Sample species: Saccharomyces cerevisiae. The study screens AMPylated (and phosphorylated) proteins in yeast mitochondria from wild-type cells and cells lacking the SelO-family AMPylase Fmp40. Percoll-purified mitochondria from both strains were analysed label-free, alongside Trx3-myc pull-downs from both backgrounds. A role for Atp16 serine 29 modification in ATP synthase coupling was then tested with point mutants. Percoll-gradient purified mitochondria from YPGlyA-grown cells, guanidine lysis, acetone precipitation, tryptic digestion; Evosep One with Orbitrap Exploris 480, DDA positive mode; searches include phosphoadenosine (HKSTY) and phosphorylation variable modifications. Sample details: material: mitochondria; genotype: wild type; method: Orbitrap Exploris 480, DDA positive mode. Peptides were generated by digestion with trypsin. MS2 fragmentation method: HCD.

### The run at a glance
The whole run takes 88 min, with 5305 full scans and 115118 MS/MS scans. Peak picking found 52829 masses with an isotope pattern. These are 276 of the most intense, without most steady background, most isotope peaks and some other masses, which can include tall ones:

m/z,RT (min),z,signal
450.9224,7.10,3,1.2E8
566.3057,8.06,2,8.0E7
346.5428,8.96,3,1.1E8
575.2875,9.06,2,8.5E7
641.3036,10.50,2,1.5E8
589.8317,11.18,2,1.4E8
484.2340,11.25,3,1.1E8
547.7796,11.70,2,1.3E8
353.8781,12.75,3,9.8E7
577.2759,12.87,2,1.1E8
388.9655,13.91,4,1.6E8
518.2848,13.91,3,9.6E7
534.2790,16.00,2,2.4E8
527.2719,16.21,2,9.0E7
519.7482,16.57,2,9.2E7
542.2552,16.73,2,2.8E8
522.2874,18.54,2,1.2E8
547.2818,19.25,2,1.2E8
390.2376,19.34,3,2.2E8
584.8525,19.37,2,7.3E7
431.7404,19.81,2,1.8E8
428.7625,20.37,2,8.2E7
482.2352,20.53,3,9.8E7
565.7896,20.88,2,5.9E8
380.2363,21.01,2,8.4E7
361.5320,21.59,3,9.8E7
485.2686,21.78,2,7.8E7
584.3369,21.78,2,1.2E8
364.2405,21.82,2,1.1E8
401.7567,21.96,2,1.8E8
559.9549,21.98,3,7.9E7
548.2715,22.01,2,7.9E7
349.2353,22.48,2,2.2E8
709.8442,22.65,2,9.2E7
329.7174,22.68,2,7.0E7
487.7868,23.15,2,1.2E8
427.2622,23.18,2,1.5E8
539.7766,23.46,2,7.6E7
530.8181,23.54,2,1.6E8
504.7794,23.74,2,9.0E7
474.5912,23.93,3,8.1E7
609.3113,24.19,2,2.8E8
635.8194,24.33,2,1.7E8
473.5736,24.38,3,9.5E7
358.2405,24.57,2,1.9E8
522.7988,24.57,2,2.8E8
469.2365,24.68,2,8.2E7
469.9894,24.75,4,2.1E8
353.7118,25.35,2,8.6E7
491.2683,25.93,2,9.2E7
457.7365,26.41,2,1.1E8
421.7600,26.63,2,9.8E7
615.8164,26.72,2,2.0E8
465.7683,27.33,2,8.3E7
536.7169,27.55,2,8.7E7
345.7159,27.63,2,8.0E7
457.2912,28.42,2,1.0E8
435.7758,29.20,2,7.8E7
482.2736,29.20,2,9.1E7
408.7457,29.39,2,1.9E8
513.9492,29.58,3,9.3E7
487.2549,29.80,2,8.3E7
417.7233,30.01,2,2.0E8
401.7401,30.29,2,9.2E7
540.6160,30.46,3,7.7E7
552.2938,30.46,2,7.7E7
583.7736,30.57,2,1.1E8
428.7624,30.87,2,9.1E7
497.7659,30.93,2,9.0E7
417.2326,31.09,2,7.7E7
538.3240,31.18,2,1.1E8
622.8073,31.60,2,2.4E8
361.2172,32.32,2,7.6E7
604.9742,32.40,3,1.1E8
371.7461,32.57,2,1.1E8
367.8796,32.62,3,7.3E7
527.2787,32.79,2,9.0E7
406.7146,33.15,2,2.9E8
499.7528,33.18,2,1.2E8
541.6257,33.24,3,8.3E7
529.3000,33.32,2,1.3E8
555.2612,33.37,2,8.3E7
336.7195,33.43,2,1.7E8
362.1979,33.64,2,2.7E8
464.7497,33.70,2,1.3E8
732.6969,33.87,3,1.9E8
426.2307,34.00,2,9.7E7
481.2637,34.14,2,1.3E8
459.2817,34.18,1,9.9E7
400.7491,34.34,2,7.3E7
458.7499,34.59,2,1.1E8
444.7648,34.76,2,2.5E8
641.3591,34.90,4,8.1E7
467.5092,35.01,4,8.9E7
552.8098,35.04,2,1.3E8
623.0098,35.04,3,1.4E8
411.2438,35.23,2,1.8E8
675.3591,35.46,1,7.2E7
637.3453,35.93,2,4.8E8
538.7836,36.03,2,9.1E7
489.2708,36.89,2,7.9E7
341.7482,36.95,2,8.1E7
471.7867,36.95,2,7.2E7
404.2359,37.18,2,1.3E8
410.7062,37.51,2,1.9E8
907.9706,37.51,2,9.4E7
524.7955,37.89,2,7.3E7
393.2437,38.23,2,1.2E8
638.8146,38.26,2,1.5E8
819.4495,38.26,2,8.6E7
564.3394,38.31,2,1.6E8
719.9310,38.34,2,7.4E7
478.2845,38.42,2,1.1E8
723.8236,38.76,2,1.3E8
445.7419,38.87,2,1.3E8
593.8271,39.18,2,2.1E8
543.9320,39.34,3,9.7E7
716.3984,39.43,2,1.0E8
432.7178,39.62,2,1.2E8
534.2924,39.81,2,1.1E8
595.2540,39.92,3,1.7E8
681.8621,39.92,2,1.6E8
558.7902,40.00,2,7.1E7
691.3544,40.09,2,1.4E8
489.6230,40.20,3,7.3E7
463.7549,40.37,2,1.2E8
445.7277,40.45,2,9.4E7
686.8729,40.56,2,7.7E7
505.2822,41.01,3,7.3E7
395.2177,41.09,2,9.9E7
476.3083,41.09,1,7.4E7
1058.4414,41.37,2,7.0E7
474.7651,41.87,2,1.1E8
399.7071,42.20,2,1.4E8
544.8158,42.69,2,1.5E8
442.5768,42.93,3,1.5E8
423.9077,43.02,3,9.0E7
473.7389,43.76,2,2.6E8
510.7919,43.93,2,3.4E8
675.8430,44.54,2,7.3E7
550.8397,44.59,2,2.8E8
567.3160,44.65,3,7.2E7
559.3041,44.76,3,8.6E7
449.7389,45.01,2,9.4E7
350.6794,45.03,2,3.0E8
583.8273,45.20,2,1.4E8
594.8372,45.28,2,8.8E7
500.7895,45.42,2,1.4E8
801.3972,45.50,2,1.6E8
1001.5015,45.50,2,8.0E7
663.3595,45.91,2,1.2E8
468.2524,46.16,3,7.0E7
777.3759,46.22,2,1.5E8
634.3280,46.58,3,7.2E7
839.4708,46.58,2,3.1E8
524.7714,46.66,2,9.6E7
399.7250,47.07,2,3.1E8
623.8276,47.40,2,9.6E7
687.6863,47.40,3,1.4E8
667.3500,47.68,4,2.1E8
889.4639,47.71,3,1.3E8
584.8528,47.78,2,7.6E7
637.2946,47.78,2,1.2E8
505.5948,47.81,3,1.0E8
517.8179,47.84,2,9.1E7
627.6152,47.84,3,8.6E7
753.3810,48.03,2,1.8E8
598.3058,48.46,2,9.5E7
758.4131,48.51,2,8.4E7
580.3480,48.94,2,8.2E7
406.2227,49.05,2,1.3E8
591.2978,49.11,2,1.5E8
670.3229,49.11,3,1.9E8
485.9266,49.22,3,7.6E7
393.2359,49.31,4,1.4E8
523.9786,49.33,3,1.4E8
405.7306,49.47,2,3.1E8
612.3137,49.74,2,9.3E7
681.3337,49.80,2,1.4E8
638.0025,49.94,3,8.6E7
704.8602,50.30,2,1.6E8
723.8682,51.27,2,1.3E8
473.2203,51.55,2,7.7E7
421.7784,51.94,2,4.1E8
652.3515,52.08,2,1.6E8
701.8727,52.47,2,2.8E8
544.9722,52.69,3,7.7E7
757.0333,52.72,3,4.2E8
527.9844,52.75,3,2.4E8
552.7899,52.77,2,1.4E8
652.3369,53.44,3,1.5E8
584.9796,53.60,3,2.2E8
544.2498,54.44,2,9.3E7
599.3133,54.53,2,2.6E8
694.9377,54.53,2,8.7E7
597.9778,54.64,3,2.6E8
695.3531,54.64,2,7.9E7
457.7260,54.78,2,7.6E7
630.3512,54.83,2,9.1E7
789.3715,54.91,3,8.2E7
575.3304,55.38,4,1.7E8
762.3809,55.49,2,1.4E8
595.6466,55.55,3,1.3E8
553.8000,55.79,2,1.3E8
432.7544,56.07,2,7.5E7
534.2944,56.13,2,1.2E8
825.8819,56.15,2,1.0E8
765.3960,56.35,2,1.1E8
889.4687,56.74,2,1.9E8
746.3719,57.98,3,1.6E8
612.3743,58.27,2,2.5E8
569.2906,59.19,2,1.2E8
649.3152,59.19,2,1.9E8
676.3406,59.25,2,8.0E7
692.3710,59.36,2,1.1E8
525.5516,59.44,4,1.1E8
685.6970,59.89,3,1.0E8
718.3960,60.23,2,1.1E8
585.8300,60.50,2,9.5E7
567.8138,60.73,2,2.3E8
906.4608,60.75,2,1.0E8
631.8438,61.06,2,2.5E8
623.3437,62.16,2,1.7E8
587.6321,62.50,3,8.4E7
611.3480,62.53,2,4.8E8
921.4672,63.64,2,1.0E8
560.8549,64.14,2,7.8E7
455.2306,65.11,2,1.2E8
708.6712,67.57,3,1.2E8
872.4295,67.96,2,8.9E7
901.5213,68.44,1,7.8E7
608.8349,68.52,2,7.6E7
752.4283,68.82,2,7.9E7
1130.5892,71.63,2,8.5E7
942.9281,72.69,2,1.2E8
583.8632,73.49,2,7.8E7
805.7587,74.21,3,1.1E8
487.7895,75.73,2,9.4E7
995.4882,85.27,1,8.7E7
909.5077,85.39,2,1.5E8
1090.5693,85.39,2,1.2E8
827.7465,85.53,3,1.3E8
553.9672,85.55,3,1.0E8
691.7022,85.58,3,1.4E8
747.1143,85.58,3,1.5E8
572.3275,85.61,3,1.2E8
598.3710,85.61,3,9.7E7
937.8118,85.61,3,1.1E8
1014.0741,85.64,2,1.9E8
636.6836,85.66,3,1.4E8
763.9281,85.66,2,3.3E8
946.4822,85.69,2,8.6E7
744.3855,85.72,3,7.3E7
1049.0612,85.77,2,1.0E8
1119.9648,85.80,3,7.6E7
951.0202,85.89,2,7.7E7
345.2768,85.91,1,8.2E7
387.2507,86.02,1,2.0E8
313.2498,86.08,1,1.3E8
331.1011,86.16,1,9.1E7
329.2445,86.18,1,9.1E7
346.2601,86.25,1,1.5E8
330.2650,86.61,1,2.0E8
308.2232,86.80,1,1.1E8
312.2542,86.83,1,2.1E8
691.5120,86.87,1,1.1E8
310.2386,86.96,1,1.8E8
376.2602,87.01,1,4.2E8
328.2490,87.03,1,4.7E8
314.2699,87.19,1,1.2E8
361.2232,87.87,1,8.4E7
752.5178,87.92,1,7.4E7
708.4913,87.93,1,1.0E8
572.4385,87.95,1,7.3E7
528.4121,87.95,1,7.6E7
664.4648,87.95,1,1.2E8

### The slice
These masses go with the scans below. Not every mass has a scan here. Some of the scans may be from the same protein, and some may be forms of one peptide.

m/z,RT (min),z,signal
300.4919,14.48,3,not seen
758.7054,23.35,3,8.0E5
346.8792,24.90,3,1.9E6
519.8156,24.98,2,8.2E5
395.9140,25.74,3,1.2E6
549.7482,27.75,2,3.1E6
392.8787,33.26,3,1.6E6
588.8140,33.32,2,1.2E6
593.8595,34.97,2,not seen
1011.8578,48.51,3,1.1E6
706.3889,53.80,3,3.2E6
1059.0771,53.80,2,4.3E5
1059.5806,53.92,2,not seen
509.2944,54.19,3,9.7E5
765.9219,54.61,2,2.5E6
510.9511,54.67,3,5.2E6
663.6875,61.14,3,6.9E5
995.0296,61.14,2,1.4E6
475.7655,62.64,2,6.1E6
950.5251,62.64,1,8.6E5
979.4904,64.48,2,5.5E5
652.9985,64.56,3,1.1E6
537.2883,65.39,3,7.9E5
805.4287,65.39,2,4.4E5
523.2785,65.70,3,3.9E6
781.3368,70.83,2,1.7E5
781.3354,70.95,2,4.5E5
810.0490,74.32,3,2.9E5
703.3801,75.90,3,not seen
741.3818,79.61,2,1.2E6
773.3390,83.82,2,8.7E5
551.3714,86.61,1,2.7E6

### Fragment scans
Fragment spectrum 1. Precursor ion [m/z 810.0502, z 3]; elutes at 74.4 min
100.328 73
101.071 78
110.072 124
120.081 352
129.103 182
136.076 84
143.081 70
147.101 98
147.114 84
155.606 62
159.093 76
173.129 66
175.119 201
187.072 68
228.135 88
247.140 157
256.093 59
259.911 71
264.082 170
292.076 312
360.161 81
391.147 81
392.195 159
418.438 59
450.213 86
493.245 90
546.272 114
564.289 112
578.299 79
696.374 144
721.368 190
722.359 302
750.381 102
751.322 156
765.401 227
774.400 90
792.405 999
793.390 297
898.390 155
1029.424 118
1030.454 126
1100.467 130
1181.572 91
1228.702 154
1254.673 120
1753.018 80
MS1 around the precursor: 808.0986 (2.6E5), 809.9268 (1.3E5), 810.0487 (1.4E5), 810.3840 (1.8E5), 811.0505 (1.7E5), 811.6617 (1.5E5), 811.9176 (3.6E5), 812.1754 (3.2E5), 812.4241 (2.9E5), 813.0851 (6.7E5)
Marked peaks:
ion	m/z
imm(F)	120.081
y1	175.119
y6	751.322
y7	898.390
y9	1100.467
y8	1029.424
y4	450.213
imm(Q)	101.071
imm(W)	159.093
Peptide: IGNN[+0.9840]QLNKNPSFAMFWDSMGR
Confidence in the match: doubtful
Other possibilities: IGNNQLNKNPSFAMFWDSMGR selected as M+1, doubtful; IGN[+0.9840]NQLNKNPSFAMFWDSMGR, doubtful; IGNNQLNKN[+0.9840]PSFAMFWDSMGR, doubtful
From: RNA-binding protein RMD9, mitochondrial (RMD9, P53140), if the peptide is right

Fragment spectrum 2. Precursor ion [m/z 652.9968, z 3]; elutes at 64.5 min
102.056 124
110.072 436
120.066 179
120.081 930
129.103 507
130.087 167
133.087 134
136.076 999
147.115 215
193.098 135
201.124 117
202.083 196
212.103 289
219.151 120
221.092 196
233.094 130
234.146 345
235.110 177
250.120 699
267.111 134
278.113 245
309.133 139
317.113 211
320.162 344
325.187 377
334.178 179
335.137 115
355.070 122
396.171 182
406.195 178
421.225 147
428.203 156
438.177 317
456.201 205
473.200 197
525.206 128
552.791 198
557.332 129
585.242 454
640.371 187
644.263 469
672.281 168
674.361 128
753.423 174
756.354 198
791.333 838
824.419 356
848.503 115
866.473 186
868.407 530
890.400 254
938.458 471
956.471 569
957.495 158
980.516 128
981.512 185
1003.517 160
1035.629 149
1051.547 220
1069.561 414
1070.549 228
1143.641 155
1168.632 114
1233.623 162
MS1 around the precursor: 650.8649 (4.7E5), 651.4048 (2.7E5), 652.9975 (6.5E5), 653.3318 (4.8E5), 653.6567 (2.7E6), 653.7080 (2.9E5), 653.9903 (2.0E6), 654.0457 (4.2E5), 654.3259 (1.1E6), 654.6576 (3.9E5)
Marked peaks:
ion	m/z
imm(Y)	136.076
imm(F)	120.081
a2	250.120
y1-H2O	129.103
imm(H)	110.072
y2	234.146
b2	278.113
y1	147.115
y10(2+)	552.791
y8	866.473
int GYL	334.178
y4	406.195
y1-NH3	130.087
y11	1233.623
y9	1003.517
imm(E)	102.056
b3	335.137
Peptide: NYGYLIETHLSFIGDSK
Confidence in the match: confident
From: RNA-binding protein RMD9, mitochondrial (RMD9, P53140)

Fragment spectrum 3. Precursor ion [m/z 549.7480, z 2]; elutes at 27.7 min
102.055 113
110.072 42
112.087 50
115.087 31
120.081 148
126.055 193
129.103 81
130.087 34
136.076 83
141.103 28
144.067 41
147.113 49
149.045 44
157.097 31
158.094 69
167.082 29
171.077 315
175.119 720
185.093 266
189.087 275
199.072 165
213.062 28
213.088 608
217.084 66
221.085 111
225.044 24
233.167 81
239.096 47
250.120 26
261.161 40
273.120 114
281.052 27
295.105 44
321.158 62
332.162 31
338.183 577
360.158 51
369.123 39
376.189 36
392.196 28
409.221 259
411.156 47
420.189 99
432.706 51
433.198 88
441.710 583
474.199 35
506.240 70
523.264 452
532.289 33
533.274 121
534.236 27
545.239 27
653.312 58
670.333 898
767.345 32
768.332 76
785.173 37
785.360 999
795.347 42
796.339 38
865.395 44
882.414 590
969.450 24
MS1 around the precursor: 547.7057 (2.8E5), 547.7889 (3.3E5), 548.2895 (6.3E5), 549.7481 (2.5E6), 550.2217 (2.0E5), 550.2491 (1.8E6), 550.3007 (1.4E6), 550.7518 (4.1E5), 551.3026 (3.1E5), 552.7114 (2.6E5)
Marked peaks:
ion	m/z
y6	785.360
y5	670.333
y1	175.119
int PD	213.088
y7	882.414
y7(2+)	441.710
y2	338.183
y4	523.264
a2	189.087
int SP	185.093
y3	409.221
b2-H2O	199.072
imm(F)	120.081
a1	102.055
y7-NH3(2+)	433.198
imm(Y)	136.076
y6-NH3	768.332
y4-NH3	506.240
y1-NH3	158.094
b2	217.084
y2-NH3	321.158
y5-NH3	653.312
int PDF	360.158
y7-H2O(2+)	432.706
imm(R-NH3)	112.087
b4-H2O	411.156
int PDFN	474.199
y6-H2O	767.345
int SP-CO	157.097
int SP-H2O	167.082
y3-NH3	392.196
int PDFNA	545.239
y8	969.450
Peptide: ESPDFNAYR
Confidence in the match: confident
From: RNA-binding protein RMD9, mitochondrial (RMD9, P53140)

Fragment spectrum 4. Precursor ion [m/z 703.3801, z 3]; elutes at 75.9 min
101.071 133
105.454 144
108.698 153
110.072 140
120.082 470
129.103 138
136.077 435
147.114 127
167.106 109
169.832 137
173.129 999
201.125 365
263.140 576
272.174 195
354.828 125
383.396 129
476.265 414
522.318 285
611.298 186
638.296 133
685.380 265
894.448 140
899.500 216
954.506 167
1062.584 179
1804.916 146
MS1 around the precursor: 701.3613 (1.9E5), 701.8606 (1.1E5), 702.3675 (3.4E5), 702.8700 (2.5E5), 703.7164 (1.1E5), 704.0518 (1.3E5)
Marked peaks:
ion	m/z
a2	173.129
imm(F)	120.082
imm(Y)	136.077
b2	201.125
y4	522.318
y5	685.380
y7	899.500
y2	272.174
y8	1062.584
y15(2+)	954.506
imm(H)	110.072
Peptide: SIIDFIDKNYTLYHIPR
Confidence in the match: fairly confident
From: RNA-binding protein RMD9, mitochondrial (RMD9, P53140)

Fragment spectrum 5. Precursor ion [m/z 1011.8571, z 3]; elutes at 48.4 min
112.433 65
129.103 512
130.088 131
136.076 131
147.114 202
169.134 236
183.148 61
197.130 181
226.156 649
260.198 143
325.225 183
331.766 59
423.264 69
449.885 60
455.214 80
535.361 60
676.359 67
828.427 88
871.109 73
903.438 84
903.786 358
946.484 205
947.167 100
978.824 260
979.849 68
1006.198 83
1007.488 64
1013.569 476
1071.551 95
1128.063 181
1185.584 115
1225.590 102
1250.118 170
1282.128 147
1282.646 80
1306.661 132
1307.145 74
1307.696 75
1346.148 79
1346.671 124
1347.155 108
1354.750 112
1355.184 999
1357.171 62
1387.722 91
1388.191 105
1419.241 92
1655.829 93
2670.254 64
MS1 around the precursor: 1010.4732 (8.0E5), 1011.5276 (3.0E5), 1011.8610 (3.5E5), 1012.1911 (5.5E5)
Marked peaks:
ion	m/z
y23(2+)	1355.184
y1-H2O	129.103
y23(3+)	903.786
y25(3+)	978.824
a2	169.134
y24(3+)	946.484
y1	147.114
b3	325.225
b2	197.130
y19(2+)	1128.063
y21(2+)	1250.118
y2	260.198
y22(2+)	1306.661
imm(Y)	136.076
y1-NH3	130.088
y23-NH3(2+)	1346.671
y20(2+)	1185.584
y14	1655.829
y24(2+)	1419.241
y14(2+)	828.427
precursor-NH3(3+)	1006.198
int PLED	455.214
y23-H2O(2+)	1346.148
y3	423.264
y17(2+)	1007.488
b5	535.361
Peptide: VPKPLEDLKNEDSTSN[+0.9840]SEDRIELYLK
Confidence in the match: leaning
Other possibilities: VPKPLEDLKN[+0.9840]EDSTSNSEDRIELYLK, doubtful
From: RNA-binding protein RMD9, mitochondrial (RMD9, P53140) (or a close relative)

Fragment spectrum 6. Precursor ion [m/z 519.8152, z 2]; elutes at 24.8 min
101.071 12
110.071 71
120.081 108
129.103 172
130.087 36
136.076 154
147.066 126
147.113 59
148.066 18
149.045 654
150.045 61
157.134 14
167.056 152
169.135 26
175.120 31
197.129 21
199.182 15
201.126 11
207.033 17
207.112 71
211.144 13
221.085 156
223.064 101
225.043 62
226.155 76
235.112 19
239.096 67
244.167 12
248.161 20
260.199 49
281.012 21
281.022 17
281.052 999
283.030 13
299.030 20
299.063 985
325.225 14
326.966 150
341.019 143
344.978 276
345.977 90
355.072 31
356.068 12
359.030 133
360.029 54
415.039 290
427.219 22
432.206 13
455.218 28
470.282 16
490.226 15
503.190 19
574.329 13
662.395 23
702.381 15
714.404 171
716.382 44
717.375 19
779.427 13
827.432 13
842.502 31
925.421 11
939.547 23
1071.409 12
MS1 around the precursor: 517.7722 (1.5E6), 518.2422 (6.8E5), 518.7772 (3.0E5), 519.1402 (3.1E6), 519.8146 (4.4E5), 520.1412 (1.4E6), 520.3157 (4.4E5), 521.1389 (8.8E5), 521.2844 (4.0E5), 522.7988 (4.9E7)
Marked peaks:
ion	m/z
y1-H2O	129.103
y6	714.404
y1	147.113
y2	260.199
y1-NH3	130.087
y7	842.502
a2	169.135
y8	939.547
b2	197.129
y8(2+)	470.282
b3	325.225
b7	779.427
Peptide: VPKPLEDLK
Confidence in the match: fairly confident
From: RNA-binding protein RMD9, mitochondrial (RMD9, P53140) (or a close relative)

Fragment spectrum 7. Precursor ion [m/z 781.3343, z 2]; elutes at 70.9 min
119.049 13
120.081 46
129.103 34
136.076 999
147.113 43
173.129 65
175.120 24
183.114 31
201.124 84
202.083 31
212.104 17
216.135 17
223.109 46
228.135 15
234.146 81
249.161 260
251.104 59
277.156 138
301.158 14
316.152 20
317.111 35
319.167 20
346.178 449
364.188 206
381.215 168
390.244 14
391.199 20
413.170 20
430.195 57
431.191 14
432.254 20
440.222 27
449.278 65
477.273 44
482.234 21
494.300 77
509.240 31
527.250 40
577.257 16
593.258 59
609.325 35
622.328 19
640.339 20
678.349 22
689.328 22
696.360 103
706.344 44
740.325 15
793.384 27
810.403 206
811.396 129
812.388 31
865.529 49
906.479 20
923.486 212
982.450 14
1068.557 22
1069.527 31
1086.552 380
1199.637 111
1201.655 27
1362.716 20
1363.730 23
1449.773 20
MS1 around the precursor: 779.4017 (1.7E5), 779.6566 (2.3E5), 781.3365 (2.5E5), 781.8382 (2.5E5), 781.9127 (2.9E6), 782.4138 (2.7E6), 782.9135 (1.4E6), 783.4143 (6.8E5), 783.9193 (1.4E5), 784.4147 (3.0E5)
Marked peaks:
ion	m/z
imm(F)	120.081
y1	175.120
b2	212.104
Peptide: NPSFAM[+15.9949]FWDSMGR
Confidence in the match: tentative
Other possibilities: NPSFAMFWDSM[+15.9949]GR, doubtful
From: RNA-binding protein RMD9, mitochondrial (RMD9, P53140), if the peptide is right
Probably mixed in: LSYIYLNSDIFSK, charge 2, m/z 781.91; its peaks: y1 147.113, b2 201.124, y2 234.146, b3 364.188, y3 381.215, b4 477.273, y4 494.300, y5 609.325, y6 696.360, y7 810.403, y8 923.486, b9 1069.527, y9 1086.552, y10 1199.637

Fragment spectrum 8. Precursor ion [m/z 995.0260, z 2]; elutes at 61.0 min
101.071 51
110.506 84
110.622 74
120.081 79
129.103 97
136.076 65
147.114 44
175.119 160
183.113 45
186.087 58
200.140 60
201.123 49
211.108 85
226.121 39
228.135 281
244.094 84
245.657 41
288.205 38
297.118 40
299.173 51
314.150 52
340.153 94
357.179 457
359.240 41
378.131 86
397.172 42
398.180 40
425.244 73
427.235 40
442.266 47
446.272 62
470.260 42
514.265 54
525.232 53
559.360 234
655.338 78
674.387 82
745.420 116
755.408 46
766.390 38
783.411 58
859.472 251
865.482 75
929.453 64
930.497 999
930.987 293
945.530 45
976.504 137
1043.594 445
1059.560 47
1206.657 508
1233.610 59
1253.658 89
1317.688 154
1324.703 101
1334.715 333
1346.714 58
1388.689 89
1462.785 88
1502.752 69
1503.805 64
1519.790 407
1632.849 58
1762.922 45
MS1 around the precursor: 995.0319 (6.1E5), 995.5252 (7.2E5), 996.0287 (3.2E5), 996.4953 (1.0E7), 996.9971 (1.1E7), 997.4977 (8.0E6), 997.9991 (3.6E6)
Marked peaks:
ion	m/z
y9	930.497
y11	1206.657
b3	357.179
y10	1043.594
y14	1519.790
y12	1334.715
b2	228.135
y8	859.472
y5	559.360
y1	175.119
y12-NH3	1317.688
y7	745.420
b3-NH3	340.153
y13	1462.785
b2-NH3	211.108
int NE	244.094
y6	674.387
b6	655.338
y14-NH3	1502.752
imm(Y)	136.076
b8-NH3	929.453
y4	446.272
a2	200.140
int GQ	186.087
b7	783.411
y15	1632.849
int GQQ	314.150
int LGQ	299.173
imm(Q)	101.071
int LS	201.123
a4	442.266
b9	1059.560
a7	755.408
int LS-H2O	183.113
b4	470.260
y3	359.240
int LGQQ	427.235
y2	288.205
Peptide: LNELGQQYIANADLSALR
Confidence in the match: confident
From: RNA-binding protein RMD9, mitochondrial (RMD9, P53140)

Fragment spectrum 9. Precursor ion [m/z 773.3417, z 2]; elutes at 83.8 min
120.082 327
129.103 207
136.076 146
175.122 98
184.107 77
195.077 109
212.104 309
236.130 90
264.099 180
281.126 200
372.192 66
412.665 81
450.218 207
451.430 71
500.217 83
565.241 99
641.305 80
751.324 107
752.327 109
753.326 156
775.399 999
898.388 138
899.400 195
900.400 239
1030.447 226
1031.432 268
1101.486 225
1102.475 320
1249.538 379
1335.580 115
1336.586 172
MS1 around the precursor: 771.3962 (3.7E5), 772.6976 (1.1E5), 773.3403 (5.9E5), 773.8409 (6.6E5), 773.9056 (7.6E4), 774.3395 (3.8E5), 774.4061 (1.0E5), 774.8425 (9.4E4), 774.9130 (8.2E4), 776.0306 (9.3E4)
Marked peaks:
ion	m/z
imm(F)	120.082
b2	212.104
y4	450.218
b3-H2O	281.126
y7	898.388
b2-NH3	195.077
y6	751.324
y5	565.241
y1	175.122
b5-NH3	500.217
a2	184.107
Peptide: NPSFAMFWDSMGR
Confidence in the match: fairly confident
From: RNA-binding protein RMD9, mitochondrial (RMD9, P53140)

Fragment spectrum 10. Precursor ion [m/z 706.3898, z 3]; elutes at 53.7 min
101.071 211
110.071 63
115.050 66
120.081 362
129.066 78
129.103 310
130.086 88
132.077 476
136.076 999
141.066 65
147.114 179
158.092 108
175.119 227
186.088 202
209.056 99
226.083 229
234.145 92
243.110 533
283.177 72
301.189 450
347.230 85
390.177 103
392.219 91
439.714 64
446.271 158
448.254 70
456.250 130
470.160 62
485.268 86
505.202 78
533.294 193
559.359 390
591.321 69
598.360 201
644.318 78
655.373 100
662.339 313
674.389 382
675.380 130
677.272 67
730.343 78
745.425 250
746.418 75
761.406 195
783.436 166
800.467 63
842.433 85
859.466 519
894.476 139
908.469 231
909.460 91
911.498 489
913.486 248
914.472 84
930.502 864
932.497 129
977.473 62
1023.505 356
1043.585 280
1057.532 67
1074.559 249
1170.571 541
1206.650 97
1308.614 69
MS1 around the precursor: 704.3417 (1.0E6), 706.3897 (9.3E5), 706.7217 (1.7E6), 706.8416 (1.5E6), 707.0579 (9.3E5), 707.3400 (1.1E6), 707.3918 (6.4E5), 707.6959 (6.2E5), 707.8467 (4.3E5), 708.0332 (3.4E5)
Compared with scan 8, the neutral mass is about 128.11 Da heavier. Shared peaks include that scan's y4, y5, y6, y7, y8, y9, y10 and y11. Shifted by that mass: that scan's b4 to 598.360 (b5 here), b6 to 783.436 (b7 here).
Marked peaks:
ion	m/z
imm(Y)	136.076
y9	930.502
y8	859.466
b8	911.498
y5	559.359
y6	674.389
y10	1043.585
y7	745.425
b9	1074.559
y9-NH3	913.486
y1	175.119
imm(Q)	101.071
int GQ	186.088
b5	598.360
b7	783.436
y4	446.271
b8-NH3	894.476
b8(2+)	456.250
y1-NH3	158.092
b6	655.373
y11	1206.650
b7(2+)	392.219
b4	485.268
y8-NH3	842.433
b9-NH3	1057.532
Peptide: KLNELGQQYIANADLSALR
Confidence in the match: confident
From: RNA-binding protein RMD9, mitochondrial (RMD9, P53140)
Probably mixed in: NQFDFVEGEISK, charge 2, m/z 706.84; its peaks: y1 147.114, y2 234.145, b2 243.110, y3 347.230, b3 390.177, b4 505.202, y5 533.294, y6 662.339, y7 761.406, y8 908.469, y9 1023.505, y10 1170.571

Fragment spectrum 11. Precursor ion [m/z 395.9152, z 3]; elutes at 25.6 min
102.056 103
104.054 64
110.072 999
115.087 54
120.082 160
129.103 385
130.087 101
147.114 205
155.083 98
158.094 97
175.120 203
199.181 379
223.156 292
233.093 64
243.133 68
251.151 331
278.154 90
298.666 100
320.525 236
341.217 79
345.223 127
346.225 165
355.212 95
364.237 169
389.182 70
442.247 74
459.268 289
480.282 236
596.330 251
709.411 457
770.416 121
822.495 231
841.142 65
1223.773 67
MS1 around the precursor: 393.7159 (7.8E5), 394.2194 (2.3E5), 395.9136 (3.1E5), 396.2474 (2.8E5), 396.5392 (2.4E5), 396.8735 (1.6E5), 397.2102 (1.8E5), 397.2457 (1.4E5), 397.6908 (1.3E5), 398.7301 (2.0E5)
Marked peaks:
ion	m/z
imm(H)	110.072
y6	709.411
a2	199.181
int IH	251.151
int IH-CO	223.156
y4	459.268
y5	596.330
y8(3+)	320.525
y8(2+)	480.282
y7	822.495
y1	175.120
b3	364.237
b3-H2O	346.225
y3	345.223
y5(2+)	298.666
y1-NH3	158.094
y6(2+)	355.212
y4-NH3	442.247
Peptide: LIHLLHNGLR
Confidence in the match: confident
From: RNA-binding protein RMD9, mitochondrial (RMD9, P53140)

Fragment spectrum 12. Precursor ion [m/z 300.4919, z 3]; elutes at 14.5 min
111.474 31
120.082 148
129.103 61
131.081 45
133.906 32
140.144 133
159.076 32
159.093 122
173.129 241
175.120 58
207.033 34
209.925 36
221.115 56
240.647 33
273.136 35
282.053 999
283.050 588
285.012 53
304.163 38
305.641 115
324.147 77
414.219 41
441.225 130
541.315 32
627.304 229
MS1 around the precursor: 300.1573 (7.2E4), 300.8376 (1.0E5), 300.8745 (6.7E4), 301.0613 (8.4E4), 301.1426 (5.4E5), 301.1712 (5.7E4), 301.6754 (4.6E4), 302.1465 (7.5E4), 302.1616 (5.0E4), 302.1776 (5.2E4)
Marked peaks:
ion	m/z
y4	627.304
y3	441.225
imm(W)	159.093
y4-NH3(2+)	305.641
y1	175.120
y3(2+)	221.115
a2	131.081
y6(2+)	414.219
y2	304.163
b2	159.076
Peptide: ASIWHER selected as M+1
Confidence in the match: confident
From: RNA-binding protein RMD9, mitochondrial (RMD9, P53140)

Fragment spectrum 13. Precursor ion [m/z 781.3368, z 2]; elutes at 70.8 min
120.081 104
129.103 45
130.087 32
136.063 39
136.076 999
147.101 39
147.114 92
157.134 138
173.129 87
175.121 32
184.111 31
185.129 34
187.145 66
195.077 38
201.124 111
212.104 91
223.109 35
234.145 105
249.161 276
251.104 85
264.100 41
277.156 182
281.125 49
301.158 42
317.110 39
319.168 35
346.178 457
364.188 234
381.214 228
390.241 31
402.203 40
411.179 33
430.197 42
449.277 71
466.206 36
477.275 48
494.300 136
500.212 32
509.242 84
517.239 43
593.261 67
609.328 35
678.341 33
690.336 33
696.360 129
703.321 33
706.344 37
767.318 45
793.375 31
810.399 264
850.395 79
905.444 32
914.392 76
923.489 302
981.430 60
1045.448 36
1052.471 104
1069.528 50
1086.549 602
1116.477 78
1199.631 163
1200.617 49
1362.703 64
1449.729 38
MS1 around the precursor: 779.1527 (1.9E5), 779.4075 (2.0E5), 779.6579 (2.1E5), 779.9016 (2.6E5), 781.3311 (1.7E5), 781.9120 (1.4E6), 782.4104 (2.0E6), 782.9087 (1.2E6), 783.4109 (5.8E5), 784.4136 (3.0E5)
Against scan 9, the neutral mass is about 15.99 Da heavier. Shared peaks include scan 9's b2 and y1. Moved by the same mass: scan 9's y4 to 466.206, y6 to 767.318, y7 to 914.392.
Marked peaks:
ion	m/z
y9-CH4SO	1052.471
imm(F)	120.081
b2	212.104
y9	1116.477
y7	914.392
b8	981.430
b3-H2O	281.125
y6	767.318
b5	517.239
b2-NH3	195.077
y8	1045.448
y4	466.206
y6-CH4SO	703.321
y1	175.121
b5-NH3	500.212
a2	184.111
Peptide: NPSFAMFWDSM[+15.9949]GR
Confidence in the match: fairly confident
From: RNA-binding protein RMD9, mitochondrial (RMD9, P53140)
Probably mixed in: LSYIYLNSDIFSK, charge 2, m/z 781.91; its peaks: y1 147.114, b2 201.124, y2 234.145, b3 364.188, y3 381.214, b4 477.275, y4 494.300, y5 609.328, y6 696.360, y7 810.399, y8 923.489, b9 1069.528, y9 1086.549, y10 1199.631, y11 1362.703, y12 1449.729

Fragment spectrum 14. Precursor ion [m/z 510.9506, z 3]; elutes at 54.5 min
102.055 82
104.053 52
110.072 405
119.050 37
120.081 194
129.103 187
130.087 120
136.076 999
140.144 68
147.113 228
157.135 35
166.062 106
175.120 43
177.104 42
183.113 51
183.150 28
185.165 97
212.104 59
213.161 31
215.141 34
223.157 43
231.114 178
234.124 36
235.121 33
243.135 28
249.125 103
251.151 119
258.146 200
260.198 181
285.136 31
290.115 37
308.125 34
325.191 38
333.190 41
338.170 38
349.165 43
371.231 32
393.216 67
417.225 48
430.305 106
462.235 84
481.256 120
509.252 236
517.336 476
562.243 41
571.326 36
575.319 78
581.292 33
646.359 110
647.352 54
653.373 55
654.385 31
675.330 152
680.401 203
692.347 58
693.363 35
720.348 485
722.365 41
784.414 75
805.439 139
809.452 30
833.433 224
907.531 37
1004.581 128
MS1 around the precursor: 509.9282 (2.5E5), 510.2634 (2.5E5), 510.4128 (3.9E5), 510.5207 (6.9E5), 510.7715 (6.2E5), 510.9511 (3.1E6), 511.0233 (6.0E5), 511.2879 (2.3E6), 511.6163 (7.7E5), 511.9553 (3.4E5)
Marked peaks:
ion	m/z
imm(Y)	136.076
b6-H2O	720.348
y5	517.336
imm(H)	110.072
b4-H2O	509.252
y1	147.113
b7-H2O	833.433
y6	680.401
int SGL	258.146
imm(F)	120.081
y1-H2O	129.103
y2	260.198
y9	1004.581
y1-NH3	130.087
int IH	251.151
y4	430.305
a2	249.125
a1	102.055
int PN	212.104
b7-H2O(2+)	417.225
int HPN	349.165
int IH-CO	223.157
int PNL	325.191
int YSG-H2O	290.115
y8	907.531
y10(2+)	571.326
int YSG	308.125
int HP	235.121
int SGLI	371.231
Peptide: EFIHPNLYSGLIK
Confidence in the match: confident
From: RNA-binding protein RMD9, mitochondrial (RMD9, P53140)
Probably mixed in: FHYNLPIALEASR, charge 3, m/z 510.94; its peaks: y1 175.120, b2 285.136, y3 333.190, y4 462.235, b4 562.243, y5 575.319, y6 646.359, b5 675.330

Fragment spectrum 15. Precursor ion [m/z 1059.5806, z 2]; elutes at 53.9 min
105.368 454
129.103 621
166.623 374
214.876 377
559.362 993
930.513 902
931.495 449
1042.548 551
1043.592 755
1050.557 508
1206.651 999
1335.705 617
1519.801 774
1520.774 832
Marked peaks:
ion	m/z
y11	1206.651
y5	559.362
y9	930.513
y14	1519.801
y10	1043.592
precursor-NH3(2+)	1050.557
Peptide: KLNELGQQYIANADLSALR selected as M+1
Confidence in the match: fairly confident
From: RNA-binding protein RMD9, mitochondrial (RMD9, P53140)

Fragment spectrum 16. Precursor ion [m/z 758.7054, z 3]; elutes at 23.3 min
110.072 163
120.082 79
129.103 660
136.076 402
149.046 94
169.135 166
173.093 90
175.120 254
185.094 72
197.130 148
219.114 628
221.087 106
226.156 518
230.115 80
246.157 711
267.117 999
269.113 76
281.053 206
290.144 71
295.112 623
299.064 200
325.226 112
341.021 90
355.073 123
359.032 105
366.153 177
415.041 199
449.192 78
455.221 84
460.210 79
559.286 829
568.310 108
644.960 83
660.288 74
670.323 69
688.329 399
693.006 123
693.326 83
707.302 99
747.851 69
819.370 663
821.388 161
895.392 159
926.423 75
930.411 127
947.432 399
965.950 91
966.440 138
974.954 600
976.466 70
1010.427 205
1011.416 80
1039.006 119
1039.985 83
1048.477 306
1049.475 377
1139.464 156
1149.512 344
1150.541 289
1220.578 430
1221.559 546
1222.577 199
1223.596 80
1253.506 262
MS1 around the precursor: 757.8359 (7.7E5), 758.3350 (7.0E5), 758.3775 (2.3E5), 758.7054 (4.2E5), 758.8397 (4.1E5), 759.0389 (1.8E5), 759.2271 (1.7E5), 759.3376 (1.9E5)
Marked peaks:
ion	m/z
y17(2+)	974.954
y11	1253.506
y1	175.120
y9	1010.427
a2	169.135
y8	895.392
y10	1139.464
b2	197.130
y17-NH3(2+)	966.440
y18(3+)	693.006
y18(2+)	1039.006
b3	325.226
y6	707.302
y17-H2O(2+)	965.950
y16(2+)	926.423
y2	290.144
y13(2+)	747.851
Peptide: VPKPLEDLKNEDSTSNSEDR selected as M+1
Confidence in the match: confident
From: RNA-binding protein RMD9, mitochondrial (RMD9, P53140) (or a close relative)

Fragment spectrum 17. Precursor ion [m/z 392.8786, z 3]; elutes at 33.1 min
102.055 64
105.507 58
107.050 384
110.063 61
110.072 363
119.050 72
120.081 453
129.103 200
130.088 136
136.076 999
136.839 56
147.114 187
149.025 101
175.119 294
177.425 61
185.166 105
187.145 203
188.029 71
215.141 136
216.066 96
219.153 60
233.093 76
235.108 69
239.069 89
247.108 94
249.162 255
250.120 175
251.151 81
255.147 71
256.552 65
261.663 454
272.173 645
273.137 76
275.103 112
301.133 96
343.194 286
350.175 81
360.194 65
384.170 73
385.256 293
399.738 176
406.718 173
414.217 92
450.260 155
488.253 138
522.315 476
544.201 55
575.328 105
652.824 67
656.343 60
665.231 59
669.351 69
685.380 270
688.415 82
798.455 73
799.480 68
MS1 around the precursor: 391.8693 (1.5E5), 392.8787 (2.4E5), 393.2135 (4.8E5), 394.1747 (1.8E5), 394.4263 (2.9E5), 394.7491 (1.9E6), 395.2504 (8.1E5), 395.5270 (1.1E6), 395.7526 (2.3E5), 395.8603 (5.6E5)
Compared with scan 4, this peptide measures about 931.50 Da lighter. The peaks in common include scan 4's y2, y4 and y5.
Marked peaks:
ion	m/z
imm(Y)	136.076
y2	272.173
y4	522.315
y4(2+)	261.663
imm(H)	110.072
y1	175.119
y3	385.256
y5(2+)	343.194
y5	685.380
int TL-CO	187.145
y6(2+)	399.738
a2	250.120
y7(2+)	450.260
int TL	215.141
int YH	301.133
int LYH	414.217
int HI	251.151
int YH-CO	273.137
y2-NH3	255.147
Peptide: NYTLYHIPR
Confidence in the match: confident
From: RNA-binding protein RMD9, mitochondrial (RMD9, P53140)

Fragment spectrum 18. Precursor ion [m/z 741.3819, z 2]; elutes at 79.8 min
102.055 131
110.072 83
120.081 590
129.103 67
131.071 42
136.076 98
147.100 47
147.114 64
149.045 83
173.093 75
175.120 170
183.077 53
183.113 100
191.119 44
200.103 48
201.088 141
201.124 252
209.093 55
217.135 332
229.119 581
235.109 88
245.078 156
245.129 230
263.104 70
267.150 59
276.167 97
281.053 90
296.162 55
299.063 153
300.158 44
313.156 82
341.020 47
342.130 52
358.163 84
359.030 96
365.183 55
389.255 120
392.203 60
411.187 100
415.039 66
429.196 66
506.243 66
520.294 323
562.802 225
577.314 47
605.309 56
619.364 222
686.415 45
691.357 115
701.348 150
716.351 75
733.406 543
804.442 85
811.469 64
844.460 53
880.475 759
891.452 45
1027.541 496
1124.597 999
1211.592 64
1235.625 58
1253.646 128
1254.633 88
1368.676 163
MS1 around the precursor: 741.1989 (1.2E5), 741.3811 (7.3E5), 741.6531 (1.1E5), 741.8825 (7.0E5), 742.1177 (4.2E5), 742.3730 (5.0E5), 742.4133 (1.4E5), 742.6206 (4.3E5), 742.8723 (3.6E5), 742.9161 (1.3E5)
Marked peaks:
ion	m/z
y9	1124.597
y7	880.475
imm(F)	120.081
b2	229.119
y6	733.406
y8	1027.541
int PF-CO	217.135
y4	520.294
a2	201.124
int PF	245.129
y9(2+)	562.802
y5	619.364
y1	175.120
y11	1368.676
int DE	245.078
imm(E)	102.055
y10	1253.646
y3	389.255
y2	276.167
b3	358.163
int PFFN	506.243
y10-H2O	1235.625
int PFFNV	605.309
int DEP	342.130
Peptide: IDEPFFNVMLTR
Confidence in the match: confident
From: RNA-binding protein RMD9, mitochondrial (RMD9, P53140)

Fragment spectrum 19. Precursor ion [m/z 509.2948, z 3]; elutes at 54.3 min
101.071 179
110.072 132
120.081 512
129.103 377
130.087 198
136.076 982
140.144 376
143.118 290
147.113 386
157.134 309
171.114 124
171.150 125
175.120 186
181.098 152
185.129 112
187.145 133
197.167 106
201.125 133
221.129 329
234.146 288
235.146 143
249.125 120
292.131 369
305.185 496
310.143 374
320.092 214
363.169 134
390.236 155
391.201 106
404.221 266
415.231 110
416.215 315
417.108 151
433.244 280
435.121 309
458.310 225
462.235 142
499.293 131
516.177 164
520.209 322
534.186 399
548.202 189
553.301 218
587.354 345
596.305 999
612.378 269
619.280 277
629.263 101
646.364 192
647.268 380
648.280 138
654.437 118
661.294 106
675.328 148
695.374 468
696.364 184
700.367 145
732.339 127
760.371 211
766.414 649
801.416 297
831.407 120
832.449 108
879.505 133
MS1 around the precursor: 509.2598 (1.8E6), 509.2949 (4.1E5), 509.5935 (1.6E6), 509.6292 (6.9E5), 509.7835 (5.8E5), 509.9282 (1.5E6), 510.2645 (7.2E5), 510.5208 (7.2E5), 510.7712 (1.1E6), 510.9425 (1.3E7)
Marked peaks:
ion	m/z
imm(Y)	136.076
imm(F)	120.081
y1	147.113
y1-H2O	129.103
y7	801.416
b5	612.378
y5	553.301
y1-NH3	130.087
imm(Q)	101.071
y4	390.236
y6	700.367
b4	499.293
Peptide: KLQEIITFYSGVK
Confidence in the match: confident
From: RNA-binding protein RMD9, mitochondrial (RMD9, P53140)

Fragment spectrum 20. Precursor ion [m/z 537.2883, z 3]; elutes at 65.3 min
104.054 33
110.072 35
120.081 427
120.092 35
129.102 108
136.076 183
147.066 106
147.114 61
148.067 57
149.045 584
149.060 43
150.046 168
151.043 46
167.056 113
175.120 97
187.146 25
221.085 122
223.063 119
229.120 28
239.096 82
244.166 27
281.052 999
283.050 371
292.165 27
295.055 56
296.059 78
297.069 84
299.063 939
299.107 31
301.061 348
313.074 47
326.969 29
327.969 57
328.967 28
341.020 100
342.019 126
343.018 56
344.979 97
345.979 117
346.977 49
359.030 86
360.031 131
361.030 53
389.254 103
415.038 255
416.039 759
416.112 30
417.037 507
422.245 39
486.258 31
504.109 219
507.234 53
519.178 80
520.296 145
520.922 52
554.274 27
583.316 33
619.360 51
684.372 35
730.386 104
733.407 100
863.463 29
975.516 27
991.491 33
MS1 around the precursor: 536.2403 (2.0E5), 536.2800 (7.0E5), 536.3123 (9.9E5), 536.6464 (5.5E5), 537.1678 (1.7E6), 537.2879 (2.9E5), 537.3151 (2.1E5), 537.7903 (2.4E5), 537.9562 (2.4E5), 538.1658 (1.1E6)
Compared with scan 18, the neutral mass is about 128.09 Da heavier. Shared peaks include scan 18's y1, y3, y4, y5 and y6. Shifted by that mass: that scan's b3 to 486.258 (b4 here).
Marked peaks:
ion	m/z
imm(F)	120.081
y4	520.296
b6	730.386
y3	389.254
y6	733.407
y1	175.120
y5	619.360
b8	991.491
b5	583.316
imm(M)	104.054
b4	486.258
y7-NH3	863.463
b5(2+)	292.165
Peptide: KIDEPFFNVMLTR
Confidence in the match: fairly confident
From: RNA-binding protein RMD9, mitochondrial (RMD9, P53140)

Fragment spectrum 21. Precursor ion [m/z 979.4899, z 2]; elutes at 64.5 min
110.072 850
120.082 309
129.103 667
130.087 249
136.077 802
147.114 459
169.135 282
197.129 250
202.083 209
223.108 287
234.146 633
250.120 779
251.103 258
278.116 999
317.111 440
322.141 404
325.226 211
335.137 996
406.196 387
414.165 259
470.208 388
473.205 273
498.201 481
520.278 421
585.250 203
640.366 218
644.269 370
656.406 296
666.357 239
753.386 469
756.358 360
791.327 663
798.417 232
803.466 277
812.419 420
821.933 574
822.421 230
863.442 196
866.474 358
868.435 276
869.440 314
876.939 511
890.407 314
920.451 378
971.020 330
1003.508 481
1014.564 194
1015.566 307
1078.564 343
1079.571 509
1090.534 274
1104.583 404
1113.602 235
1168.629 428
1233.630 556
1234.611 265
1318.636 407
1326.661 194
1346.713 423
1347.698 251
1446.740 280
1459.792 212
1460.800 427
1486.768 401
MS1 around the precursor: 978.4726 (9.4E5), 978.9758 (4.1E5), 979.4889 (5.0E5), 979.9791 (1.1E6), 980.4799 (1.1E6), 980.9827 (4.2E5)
Marked peaks:
ion	m/z
b2	278.116
b3	335.137
imm(H)	110.072
imm(Y)	136.077
a2	250.120
y1-H2O	129.103
y2	234.146
y11	1233.630
b4	498.201
y9	1003.508
y7	753.386
y1	147.114
y13+i	1460.800
y12	1346.713
y10	1104.583
a4	470.208
y4	406.196
y8	866.474
imm(F)	120.082
y1-NH3	130.087
y6	666.357
y13	1459.792
Peptide: NYGYLIETHLSFIGDSK selected as M+1
Confidence in the match: confident
From: RNA-binding protein RMD9, mitochondrial (RMD9, P53140)

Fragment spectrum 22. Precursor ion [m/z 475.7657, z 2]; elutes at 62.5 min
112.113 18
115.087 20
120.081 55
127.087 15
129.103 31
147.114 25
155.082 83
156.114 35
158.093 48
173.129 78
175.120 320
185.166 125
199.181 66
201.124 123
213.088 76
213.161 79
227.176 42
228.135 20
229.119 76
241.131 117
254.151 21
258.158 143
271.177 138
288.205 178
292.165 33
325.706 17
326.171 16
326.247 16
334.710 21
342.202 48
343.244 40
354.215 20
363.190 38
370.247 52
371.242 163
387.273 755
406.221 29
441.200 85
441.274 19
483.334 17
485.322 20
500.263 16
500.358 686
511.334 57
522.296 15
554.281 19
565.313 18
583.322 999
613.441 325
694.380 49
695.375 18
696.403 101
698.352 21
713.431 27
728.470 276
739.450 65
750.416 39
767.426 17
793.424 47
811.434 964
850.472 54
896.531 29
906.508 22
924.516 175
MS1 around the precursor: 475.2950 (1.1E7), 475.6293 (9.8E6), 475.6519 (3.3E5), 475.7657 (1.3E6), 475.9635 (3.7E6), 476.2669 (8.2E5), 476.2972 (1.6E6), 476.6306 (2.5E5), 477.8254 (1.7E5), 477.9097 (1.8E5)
Marked peaks:
ion	m/z
b2	201.124
a2	173.129
imm(F)	120.081
y6	750.416
y1-H2O	129.103
y1	147.114
y4	522.296
Peptide: SIIDFIDK
Confidence in the match: fairly confident
From: RNA-binding protein RMD9, mitochondrial (RMD9, P53140)

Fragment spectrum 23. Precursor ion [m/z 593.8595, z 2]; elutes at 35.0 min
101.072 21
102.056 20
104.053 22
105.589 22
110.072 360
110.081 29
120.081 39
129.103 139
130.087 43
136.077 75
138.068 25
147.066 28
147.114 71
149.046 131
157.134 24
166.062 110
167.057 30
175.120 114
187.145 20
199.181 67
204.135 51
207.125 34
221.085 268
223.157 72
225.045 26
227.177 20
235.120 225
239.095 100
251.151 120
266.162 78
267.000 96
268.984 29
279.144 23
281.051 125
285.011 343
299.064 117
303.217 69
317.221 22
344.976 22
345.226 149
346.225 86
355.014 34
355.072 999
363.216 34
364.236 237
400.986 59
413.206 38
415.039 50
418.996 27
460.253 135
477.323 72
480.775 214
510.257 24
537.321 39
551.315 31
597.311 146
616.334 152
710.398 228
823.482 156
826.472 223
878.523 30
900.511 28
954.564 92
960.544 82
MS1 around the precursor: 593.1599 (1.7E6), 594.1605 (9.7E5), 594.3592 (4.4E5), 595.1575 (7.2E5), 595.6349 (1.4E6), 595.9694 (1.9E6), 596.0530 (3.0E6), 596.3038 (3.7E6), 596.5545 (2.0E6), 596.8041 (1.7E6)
Against scan 11, this peptide measures about 0.98 Da heavier. Shared peaks include that scan's b3, y1 and y3. Shifted by that mass, divided by the ion's charge: scan 11's y4 to 460.253, y5 to 597.311, y6 to 710.398, y7 to 823.482, y8(2+) to 480.775.
Marked peaks:
ion	m/z
imm(H)	110.072
b3	364.236
y6	710.398
y8(2+)	480.775
y7	823.482
y3	345.226
y5	597.311
y4	460.253
y1	175.120
b3-H2O	346.225
y8	960.544
b4	477.323
a2	199.181
y9(2+)	537.321
b2	227.177
Peptide: LIHLLHN[+0.9840]GLR
Confidence in the match: confident
From: RNA-binding protein RMD9, mitochondrial (RMD9, P53140)

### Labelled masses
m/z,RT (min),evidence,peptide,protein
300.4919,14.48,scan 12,ASIWHER selected as M+1,RMD9
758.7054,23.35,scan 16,VPKPLEDLKNEDSTSNSEDR selected as M+1,RMD9 (or a close relative)
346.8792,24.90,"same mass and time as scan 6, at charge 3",VPKPLEDLK,RMD9 (or a close relative)
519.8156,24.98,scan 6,VPKPLEDLK,RMD9 (or a close relative)
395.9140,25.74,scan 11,LIHLLHNGLR,RMD9
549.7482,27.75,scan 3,ESPDFNAYR,RMD9
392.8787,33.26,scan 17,NYTLYHIPR,RMD9
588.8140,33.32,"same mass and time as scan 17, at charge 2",NYTLYHIPR,RMD9
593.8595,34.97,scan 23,LIHLLHN[+0.9840]GLR,RMD9
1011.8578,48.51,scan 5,VPKPLEDLKNEDSTSN[+0.9840]SEDRIELYLK (uncertain),RMD9 (or a close relative)
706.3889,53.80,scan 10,KLNELGQQYIANADLSALR,RMD9
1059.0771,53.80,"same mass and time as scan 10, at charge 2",KLNELGQQYIANADLSALR,RMD9
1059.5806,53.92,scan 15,KLNELGQQYIANADLSALR selected as M+1,RMD9
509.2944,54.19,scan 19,KLQEIITFYSGVK,RMD9
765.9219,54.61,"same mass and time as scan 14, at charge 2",EFIHPNLYSGLIK,RMD9
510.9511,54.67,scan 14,EFIHPNLYSGLIK,RMD9
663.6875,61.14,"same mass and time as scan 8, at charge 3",LNELGQQYIANADLSALR,RMD9
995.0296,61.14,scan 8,LNELGQQYIANADLSALR,RMD9
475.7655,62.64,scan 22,SIIDFIDK,RMD9
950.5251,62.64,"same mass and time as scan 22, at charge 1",SIIDFIDK,RMD9
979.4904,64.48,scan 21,NYGYLIETHLSFIGDSK selected as M+1,RMD9
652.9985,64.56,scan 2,NYGYLIETHLSFIGDSK,RMD9
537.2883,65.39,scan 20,KIDEPFFNVMLTR,RMD9
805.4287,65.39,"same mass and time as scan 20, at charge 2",KIDEPFFNVMLTR,RMD9
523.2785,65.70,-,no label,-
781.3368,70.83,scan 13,NPSFAMFWDSM[+15.9949]GR,RMD9
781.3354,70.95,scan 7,NPSFAM[+15.9949]FWDSMGR (only a guess),"RMD9, if the peptide is right"
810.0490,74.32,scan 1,IGNN[+0.9840]QLNKNPSFAMFWDSMGR (only a guess),"RMD9, if the peptide is right"
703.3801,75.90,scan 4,SIIDFIDKNYTLYHIPR,RMD9
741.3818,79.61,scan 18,IDEPFFNVMLTR,RMD9
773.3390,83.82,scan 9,NPSFAMFWDSMGR,RMD9
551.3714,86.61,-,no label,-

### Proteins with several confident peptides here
- Scans 2, 3, 4, 5, 6, 8, 9, 10, 11, 12, 13, 14, 15, 16, 17, 18, 19, 20, 21, 22 and 23: 17 peptides of RNA-binding protein RMD9, mitochondrial (RMD9, P53140). These scans cover residues 120-132, 142-150, 154-163, 284-296, 322-338, 428-477, 510-528 and 564-589 of its 646 residues. 3 of the peptides could also come from a close relative. Scans 1 and 7 may belong here too.